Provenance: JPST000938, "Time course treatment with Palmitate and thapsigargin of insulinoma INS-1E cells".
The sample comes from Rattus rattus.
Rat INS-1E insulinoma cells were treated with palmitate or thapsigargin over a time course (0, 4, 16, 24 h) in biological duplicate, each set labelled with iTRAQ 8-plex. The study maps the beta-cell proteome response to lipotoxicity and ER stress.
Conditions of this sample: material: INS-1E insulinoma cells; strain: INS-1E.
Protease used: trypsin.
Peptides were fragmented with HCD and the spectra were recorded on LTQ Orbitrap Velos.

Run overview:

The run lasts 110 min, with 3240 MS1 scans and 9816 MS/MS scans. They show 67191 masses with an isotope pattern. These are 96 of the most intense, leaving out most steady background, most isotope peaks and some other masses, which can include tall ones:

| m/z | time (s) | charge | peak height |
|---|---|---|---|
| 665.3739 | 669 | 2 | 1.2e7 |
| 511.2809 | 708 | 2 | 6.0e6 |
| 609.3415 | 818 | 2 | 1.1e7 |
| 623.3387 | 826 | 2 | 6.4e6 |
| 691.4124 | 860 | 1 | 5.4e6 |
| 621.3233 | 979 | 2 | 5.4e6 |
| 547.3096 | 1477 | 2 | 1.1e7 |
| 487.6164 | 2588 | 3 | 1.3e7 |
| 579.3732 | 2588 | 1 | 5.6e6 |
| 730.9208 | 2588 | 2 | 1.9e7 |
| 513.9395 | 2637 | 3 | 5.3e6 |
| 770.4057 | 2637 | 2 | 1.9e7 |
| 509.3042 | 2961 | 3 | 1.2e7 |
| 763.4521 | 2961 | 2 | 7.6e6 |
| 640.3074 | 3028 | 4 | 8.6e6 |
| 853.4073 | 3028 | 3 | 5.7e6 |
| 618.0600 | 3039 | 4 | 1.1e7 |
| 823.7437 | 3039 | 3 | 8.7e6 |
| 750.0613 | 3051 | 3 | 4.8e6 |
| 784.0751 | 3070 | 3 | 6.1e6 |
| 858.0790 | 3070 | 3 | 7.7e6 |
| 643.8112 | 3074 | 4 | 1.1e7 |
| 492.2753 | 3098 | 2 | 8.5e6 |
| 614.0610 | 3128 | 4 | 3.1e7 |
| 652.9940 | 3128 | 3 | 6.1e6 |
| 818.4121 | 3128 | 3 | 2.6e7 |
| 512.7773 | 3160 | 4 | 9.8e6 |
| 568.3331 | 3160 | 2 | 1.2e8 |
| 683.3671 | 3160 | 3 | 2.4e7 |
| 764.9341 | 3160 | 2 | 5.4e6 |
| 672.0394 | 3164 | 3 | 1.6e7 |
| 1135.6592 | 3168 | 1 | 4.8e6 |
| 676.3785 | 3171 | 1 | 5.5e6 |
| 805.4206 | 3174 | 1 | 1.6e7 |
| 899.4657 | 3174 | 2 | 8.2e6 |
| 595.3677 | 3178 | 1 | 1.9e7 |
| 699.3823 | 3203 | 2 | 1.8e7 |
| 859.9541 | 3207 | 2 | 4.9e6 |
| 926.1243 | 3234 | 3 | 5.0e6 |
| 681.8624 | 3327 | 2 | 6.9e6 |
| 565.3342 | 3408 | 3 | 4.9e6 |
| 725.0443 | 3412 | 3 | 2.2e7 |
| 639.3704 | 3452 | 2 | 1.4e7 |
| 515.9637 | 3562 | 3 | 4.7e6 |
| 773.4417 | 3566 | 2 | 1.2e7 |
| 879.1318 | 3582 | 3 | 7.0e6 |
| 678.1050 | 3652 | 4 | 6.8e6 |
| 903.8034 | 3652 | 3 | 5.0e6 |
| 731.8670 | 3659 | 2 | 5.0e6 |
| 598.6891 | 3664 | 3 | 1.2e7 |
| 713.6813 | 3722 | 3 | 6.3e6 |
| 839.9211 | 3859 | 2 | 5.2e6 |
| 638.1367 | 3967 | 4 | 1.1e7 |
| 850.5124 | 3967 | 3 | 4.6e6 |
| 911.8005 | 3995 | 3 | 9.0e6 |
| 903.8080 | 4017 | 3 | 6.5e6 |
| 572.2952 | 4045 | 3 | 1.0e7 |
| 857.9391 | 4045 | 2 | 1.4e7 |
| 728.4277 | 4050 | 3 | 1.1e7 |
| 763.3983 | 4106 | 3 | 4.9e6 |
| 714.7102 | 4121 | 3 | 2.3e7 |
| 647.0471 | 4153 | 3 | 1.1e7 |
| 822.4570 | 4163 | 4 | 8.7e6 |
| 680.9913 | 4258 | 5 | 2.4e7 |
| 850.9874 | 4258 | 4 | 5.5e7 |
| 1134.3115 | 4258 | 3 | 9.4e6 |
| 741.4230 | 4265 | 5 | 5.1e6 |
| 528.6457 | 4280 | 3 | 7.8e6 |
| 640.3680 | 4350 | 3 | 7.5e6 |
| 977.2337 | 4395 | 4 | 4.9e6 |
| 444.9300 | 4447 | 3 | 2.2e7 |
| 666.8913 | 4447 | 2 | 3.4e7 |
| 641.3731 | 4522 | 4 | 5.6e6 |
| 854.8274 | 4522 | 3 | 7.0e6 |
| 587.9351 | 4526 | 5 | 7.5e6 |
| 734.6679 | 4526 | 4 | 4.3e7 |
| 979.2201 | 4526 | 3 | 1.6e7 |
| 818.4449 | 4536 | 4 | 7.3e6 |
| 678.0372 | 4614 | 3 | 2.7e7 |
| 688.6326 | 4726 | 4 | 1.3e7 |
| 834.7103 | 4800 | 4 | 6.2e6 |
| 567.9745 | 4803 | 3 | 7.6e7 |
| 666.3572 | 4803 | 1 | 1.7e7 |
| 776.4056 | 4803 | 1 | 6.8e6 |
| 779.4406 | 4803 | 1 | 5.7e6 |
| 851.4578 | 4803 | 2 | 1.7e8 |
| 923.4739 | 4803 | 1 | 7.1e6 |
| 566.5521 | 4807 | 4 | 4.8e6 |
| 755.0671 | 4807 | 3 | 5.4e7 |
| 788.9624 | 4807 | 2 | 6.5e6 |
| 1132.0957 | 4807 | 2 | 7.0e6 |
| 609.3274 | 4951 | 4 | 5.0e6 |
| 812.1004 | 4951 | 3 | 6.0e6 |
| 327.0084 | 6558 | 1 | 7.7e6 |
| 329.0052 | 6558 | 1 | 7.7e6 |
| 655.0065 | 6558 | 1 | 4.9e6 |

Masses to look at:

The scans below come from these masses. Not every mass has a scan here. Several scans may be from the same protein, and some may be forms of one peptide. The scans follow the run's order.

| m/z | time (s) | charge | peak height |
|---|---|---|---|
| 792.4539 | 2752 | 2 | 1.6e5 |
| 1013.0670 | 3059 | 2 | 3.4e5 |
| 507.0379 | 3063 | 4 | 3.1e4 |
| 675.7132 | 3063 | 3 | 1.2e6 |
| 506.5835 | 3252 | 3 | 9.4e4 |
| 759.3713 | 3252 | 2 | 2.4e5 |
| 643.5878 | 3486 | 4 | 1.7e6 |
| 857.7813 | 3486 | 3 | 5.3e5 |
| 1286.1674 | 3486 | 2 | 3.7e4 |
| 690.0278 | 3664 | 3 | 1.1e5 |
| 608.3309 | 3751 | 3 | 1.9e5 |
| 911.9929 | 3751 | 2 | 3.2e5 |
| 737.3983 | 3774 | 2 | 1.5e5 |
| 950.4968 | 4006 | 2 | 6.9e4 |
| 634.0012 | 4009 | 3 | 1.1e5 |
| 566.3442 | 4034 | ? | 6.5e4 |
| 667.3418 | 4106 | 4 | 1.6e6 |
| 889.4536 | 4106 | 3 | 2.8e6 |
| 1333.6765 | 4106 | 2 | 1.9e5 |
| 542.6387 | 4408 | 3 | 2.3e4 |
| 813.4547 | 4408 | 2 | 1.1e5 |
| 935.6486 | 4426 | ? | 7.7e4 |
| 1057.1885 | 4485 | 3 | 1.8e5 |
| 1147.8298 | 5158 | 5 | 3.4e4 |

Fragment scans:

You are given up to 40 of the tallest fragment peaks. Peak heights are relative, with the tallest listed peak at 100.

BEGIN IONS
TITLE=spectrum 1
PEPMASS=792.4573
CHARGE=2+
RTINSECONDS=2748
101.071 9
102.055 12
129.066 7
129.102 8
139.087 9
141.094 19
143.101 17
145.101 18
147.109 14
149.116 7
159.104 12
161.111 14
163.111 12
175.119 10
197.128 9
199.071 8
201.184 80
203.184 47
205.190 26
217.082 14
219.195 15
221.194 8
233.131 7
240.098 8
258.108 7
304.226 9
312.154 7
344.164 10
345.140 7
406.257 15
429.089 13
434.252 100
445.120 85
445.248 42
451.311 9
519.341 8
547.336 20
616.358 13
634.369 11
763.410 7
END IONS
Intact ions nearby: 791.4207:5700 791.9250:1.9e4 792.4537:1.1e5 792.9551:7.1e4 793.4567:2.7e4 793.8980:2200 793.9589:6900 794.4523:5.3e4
Fragment ions: 451.311 (y1) | 434.252 (b1) | 547.336 (b2) | 634.369 (b3) | 763.410 (b4) | 616.358 (b3-18) | 406.257 (a1) | 519.341 (a2) | 345.140 (int(SEQ)) | 101.071 (Imm-Q) | 102.055 (Imm-E)
ID: (itraq8)-ELSEQIEK(itraq8)
Probability correct: 99%

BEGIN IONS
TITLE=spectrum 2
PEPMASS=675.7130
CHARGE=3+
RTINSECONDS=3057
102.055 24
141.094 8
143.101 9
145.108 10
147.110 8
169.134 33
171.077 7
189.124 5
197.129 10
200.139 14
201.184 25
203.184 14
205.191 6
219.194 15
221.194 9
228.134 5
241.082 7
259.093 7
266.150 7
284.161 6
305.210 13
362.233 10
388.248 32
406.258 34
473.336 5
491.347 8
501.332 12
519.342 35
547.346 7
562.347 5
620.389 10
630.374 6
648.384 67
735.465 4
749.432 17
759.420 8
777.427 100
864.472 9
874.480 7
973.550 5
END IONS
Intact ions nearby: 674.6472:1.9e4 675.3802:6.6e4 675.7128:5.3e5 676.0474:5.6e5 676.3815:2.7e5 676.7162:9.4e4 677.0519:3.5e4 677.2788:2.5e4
Fragment ions: 189.124 (y2) | 735.465 (y4) | 406.258 (b1) | 519.342 (b2) | 648.384 (b3) | 777.427 (b4) | 874.480 (b5) | 973.550 (b6) | 501.332 (b2-18) | 630.374 (b3-18) | 759.420 (b4-18) | 491.347 (a2) | 620.389 (a3) | 749.432 (a4) | 169.134 (int(PV-28)) | 197.129 (int(PV)) | 200.139 (int(NI-28)) | 228.134 (int(NI)) | 241.082 (int(EE-18)) | 259.093 (int(EE)) | 266.150 (int(PVS-18)) | 284.161 (int(PVS)) | 547.346 (int(K(itraq8)N)) | 562.347 (int(EK(itraq8))) | 102.055 (Imm-E) | 305.210 (tag ion)
ID: (itraq8)-TLEEPVSTEK(itraq8)NIG
Probability correct: 99%

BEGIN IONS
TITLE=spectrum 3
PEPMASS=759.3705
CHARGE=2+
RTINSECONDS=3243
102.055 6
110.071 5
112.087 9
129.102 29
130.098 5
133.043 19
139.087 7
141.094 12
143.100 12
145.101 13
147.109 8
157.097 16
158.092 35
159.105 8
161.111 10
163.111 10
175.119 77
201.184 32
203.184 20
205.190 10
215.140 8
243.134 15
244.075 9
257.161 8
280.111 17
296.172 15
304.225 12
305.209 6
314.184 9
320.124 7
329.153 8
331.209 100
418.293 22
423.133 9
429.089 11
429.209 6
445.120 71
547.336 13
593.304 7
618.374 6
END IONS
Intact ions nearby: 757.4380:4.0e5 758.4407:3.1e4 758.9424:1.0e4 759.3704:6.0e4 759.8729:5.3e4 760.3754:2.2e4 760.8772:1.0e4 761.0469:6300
Fragment ions: 175.119 (y1) | 331.209 (y3) | 593.304 (y5) | 418.293 (b1) | 547.336 (b2) | 618.374 (b3) | 158.092 (y1-17) | 257.161 (y2-17) | 314.184 (y3-17) | 429.209 (y4-17) | 129.102 (int(GV-28)) | 157.097 (int(GV)) | 320.124 (int(FDG)) | 423.133 (int(C(cam)FD)) | 102.055 (Imm-E) | 112.087 (Imm-R-17) | 133.043 (Imm-C(cam)) | 305.209 (tag ion)
ID: (itraq8)-LEAM(ox)C(cam)FDGVR
Probability correct: 99%

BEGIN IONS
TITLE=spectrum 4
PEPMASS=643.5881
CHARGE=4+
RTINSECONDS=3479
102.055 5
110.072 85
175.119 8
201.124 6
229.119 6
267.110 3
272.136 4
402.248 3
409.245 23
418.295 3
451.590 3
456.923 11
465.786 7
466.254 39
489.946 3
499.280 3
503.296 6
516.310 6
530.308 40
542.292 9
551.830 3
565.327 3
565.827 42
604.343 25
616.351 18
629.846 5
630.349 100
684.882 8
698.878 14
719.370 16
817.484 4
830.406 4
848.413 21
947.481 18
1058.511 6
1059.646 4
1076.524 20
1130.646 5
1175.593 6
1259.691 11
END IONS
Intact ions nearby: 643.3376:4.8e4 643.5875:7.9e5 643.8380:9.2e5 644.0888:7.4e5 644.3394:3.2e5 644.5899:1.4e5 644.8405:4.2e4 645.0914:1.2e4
Fragment ions: 175.119 (y1) | 402.248 (y3) | 503.296 (y4) | 604.343 (y5) | 719.370 (y6) | 848.413 (y7) | 947.481 (y8) | 1076.524 (y9) | 1175.593 (y10) | 418.295 (b1) | 817.484 (b4) | 409.245 (b4(2+)) | 465.786 (b5(2+)) | 530.308 (b6(2+)) | 1130.646 (b7) | 565.827 (b7(2+)) | 1259.691 (b8) | 630.349 (b8(2+)) | 698.878 (b9(2+)) | 466.254 (b9(3+)) | 499.280 (b10(3+)) | 542.292 (b11(3+)) | 272.136 (y2-17) | 830.406 (y7-18) | 1058.511 (y9-18) | 201.124 (int(DL-28)) | 229.119 (int(DL)) | 267.110 (int(EH)) | 102.055 (Imm-E) | 110.072 (Imm-H)
ID: (itraq8)-LRQDLEAEHVEVEDTTLNR
Probability correct: 99%

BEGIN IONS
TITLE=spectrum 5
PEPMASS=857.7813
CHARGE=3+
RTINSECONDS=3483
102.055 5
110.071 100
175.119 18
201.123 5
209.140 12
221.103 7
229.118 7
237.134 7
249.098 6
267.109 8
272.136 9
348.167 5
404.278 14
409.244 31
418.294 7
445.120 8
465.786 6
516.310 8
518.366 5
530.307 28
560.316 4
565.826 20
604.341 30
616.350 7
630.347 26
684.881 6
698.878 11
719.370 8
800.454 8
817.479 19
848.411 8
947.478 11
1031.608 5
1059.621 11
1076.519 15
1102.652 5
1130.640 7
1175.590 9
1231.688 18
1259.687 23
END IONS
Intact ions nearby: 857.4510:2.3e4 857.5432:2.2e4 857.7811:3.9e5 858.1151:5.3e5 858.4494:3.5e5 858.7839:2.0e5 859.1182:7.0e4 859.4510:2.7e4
Same neutral mass as scan 4, at another charge and at about the same time. The peaks in common include that scan's b9(2+), y1, y5, y6, y7, y8, y9 and y10.
Fragment ions: 175.119 (y1) | 604.341 (y5) | 719.370 (y6) | 848.411 (y7) | 947.478 (y8) | 1076.519 (y9) | 1175.590 (y10) | 418.294 (b1) | 817.479 (b4) | 409.244 (b4(2+)) | 465.786 (b5(2+)) | 530.307 (b6(2+)) | 1130.640 (b7) | 565.826 (b7(2+)) | 1259.687 (b8) | 630.347 (b8(2+)) | 698.878 (b9(2+)) | 272.136 (y2-17) | 800.454 (b4-17) | 1102.652 (a7) | 1231.688 (a8) | 201.123 (int(DL-28)) | 209.140 (int(HV-28)) | 229.118 (int(DL)) | 237.134 (int(HV)) | 249.098 (int(EH-18)) | 267.109 (int(EH)) | 102.055 (Imm-E) | 110.071 (Imm-H)
ID: (itraq8)-LRQDLEAEHVEVEDTTLNR
Probability correct: 99%

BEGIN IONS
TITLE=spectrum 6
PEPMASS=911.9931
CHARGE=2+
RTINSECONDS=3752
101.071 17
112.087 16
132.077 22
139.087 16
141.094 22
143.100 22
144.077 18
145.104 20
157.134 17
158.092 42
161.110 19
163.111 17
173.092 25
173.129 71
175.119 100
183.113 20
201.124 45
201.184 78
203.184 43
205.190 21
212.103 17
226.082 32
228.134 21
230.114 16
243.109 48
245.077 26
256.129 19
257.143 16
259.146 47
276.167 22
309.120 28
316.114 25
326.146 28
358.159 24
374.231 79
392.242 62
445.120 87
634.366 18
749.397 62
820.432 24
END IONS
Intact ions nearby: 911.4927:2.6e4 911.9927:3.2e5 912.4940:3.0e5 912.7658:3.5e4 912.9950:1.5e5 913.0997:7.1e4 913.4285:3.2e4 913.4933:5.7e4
Fragment ions: 175.119 (y1) | 276.167 (y2) | 392.242 (b1) | 634.366 (b3) | 749.397 (b4) | 820.432 (b5) | 158.092 (y1-17) | 316.114 (int(EDA)) | 358.159 (int(LED)) | 101.071 (Imm-Q) | 112.087 (Imm-R-17)
ID: (itraq8)-SLEDALNQTATVTR
Probability correct: 90%

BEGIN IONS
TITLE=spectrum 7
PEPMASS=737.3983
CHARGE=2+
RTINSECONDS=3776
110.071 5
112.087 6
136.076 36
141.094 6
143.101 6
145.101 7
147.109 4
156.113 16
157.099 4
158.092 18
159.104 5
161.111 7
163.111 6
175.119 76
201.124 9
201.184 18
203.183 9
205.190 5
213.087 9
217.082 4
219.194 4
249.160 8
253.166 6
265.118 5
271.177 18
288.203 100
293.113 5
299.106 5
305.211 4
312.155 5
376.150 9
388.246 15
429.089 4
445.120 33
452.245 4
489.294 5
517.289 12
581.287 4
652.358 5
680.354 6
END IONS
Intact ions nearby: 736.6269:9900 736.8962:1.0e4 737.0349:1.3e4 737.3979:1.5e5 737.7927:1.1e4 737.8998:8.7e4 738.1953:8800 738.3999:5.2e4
Fragment ions: 175.119 (y1) | 288.203 (y2) | 452.245 (b1) | 581.287 (b2) | 158.092 (y1-17) | 271.177 (y2-17) | 517.289 (b2-64) | 680.354 (b3-64) | 217.082 (int(TD)) | 265.118 (int(EY-28)) | 293.113 (int(EY)) | 112.087 (Imm-R-17) | 136.076 (Imm-Y) | 305.211 (tag ion)
ID: (itraq8)-M(ox)EYILTDIR
Probability correct: 99%

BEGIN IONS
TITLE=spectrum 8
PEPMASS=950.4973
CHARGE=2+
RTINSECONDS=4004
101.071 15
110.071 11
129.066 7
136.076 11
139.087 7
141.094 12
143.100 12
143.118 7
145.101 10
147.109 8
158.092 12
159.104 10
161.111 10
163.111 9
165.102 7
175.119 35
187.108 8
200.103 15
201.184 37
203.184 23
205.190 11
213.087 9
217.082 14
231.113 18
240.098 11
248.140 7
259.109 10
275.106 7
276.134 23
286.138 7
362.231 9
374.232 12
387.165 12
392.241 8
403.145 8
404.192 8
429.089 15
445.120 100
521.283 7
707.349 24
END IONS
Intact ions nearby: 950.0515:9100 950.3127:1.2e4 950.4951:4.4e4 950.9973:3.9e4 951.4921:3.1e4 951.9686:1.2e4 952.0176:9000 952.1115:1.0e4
Fragment ions: 175.119 (y1) | 392.241 (b1) | 521.283 (b2) | 707.349 (b4) | 158.092 (y1-17) | 101.071 (Imm-Q)
ID: (itraq8)-SEADVAQQFQFAVR
Probability correct: 90%

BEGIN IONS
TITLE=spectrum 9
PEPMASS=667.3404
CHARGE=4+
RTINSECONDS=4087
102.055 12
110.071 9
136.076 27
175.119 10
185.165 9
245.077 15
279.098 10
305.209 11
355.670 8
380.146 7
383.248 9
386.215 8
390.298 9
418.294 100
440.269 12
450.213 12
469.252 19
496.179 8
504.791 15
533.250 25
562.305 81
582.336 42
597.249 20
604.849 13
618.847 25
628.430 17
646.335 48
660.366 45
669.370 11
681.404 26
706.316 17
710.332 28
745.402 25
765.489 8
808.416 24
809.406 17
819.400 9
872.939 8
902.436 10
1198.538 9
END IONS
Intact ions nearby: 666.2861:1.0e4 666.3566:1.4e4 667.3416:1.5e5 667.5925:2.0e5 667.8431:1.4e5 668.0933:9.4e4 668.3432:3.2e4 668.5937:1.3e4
Fragment ions: 175.119 (y1) | 450.213 (y3) | 597.249 (y4) | 710.332 (y5) | 355.670 (y5(2+)) | 809.406 (y6) | 418.294 (b1) | 628.430 (b3) | 765.489 (b4) | 383.248 (b4(2+)) | 440.269 (b5(2+)) | 504.791 (b6(2+)) | 562.305 (b7(2+)) | 618.847 (b8(2+)) | 669.370 (b9(2+)) | 808.416 (b11(2+)) | 872.939 (b12(2+)) | 386.215 (y3-64) | 533.250 (y4-64) | 646.335 (y5-64) | 745.402 (y6-64) | 660.366 (b9-18(2+)) | 390.298 (a1) | 245.077 (int(ED)) | 279.098 (int(YD)) | 380.146 (int(TYD)) | 496.179 (int(HNED)) | 706.316 (int(PIHNED)) | 102.055 (Imm-E) | 110.071 (Imm-H) | 136.076 (Imm-Y) | 305.209 (tag ion)
ID: (itraq8)-IPIHNEDITYDELVLM(ox)M(ox)QR
Probability correct: 99%

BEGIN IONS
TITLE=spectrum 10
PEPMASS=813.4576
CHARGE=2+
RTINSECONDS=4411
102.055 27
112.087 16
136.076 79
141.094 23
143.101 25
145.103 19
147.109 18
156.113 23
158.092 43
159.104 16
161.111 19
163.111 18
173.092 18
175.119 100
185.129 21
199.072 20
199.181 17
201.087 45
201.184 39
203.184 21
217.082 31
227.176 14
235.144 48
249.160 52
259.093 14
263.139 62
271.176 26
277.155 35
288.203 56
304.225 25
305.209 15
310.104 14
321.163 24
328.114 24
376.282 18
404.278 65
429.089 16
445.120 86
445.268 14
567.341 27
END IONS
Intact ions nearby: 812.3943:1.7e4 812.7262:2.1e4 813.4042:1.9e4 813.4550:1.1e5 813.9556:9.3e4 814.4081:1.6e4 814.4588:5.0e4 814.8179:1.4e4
Fragment ions: 175.119 (y1) | 288.203 (y2) | 404.278 (b1) | 567.341 (b2) | 158.092 (y1-17) | 271.176 (y2-17) | 376.282 (a1) | 102.055 (Imm-E) | 112.087 (Imm-R-17) | 136.076 (Imm-Y) | 305.209 (tag ion)
ID: (itraq8)-VYIIAEESELR
Probability correct: 90%

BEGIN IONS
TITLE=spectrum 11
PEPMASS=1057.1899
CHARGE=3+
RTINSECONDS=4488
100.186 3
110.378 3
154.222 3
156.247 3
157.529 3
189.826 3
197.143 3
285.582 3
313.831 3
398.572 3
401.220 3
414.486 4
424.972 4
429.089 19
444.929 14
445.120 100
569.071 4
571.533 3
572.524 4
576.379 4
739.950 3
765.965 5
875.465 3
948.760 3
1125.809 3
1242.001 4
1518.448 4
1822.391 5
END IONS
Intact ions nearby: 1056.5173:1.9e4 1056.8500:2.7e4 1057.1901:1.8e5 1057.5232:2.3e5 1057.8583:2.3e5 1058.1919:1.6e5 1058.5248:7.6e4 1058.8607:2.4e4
Fragment ions: no assignments
ID: none found

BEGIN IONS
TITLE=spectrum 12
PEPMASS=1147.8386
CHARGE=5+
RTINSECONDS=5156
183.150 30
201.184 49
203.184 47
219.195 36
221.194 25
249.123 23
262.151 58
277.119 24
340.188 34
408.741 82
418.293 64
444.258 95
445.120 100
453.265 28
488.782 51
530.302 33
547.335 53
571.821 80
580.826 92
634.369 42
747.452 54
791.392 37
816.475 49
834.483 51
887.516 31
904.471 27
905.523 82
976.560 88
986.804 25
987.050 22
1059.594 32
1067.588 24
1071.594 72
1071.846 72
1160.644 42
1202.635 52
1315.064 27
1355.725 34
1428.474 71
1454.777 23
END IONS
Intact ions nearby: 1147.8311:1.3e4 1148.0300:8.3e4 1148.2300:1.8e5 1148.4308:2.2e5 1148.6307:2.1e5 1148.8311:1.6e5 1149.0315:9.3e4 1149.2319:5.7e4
Fragment ions: no assignments
ID: unassigned

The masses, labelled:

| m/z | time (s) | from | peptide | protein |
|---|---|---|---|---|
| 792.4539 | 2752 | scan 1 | (itraq8)-ELSEQIEK(itraq8) | Ezr |
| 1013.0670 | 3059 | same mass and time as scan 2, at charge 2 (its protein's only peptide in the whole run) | (itraq8)-TLEEPVSTEK(itraq8)NIG | Scaf11 (rests on one peptide) |
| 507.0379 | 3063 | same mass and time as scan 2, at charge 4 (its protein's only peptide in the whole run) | (itraq8)-TLEEPVSTEK(itraq8)NIG | Scaf11 (rests on one peptide) |
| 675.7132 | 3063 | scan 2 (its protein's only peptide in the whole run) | (itraq8)-TLEEPVSTEK(itraq8)NIG | Scaf11 (rests on one peptide) |
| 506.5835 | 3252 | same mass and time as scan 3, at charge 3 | (itraq8)-LEAM(ox)C(cam)FDGVR | Eif1a |
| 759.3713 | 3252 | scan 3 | (itraq8)-LEAM(ox)C(cam)FDGVR | Eif1a |
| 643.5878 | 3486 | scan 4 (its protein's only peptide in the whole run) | (itraq8)-LRQDLEAEHVEVEDTTLNR | Bola2 (rests on one peptide) |
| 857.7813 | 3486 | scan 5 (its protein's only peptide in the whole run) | (itraq8)-LRQDLEAEHVEVEDTTLNR | Bola2 (rests on one peptide) |
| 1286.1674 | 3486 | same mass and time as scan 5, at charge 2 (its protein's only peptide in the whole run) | (itraq8)-LRQDLEAEHVEVEDTTLNR | Bola2 (rests on one peptide) |
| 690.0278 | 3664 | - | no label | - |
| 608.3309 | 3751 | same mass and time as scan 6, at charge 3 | (itraq8)-SLEDALNQTATVTR | Immt |
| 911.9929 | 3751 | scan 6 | (itraq8)-SLEDALNQTATVTR | Immt |
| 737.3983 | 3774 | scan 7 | (itraq8)-M(ox)EYILTDIR | Tubgcp3 |
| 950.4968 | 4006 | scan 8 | (itraq8)-SEADVAQQFQFAVR | Tubgcp3 |
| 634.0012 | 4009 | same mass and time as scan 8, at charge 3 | (itraq8)-SEADVAQQFQFAVR | Tubgcp3 |
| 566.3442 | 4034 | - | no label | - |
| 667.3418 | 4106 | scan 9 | (itraq8)-IPIHNEDITYDELVLM(ox)M(ox)QR | Tfg |
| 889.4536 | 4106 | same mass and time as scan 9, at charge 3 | (itraq8)-IPIHNEDITYDELVLM(ox)M(ox)QR | Tfg |
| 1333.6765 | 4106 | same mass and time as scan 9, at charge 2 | (itraq8)-IPIHNEDITYDELVLM(ox)M(ox)QR | Tfg |
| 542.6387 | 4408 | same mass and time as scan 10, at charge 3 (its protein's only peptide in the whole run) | (itraq8)-VYIIAEESELR | Helb (rests on one peptide) |
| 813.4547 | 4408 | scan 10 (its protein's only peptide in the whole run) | (itraq8)-VYIIAEESELR | Helb (rests on one peptide) |
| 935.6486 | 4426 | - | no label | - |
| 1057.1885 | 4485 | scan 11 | no label | - |
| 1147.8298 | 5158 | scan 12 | no label | - |

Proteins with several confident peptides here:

- Scans 7 and 8: 2 peptides of Tubulin gamma complex component 3 (Tubgcp3, A0A8I6GLP6, Rattus norvegicus). These scans cover residues 24-37 and 701-709 of its 935 residues.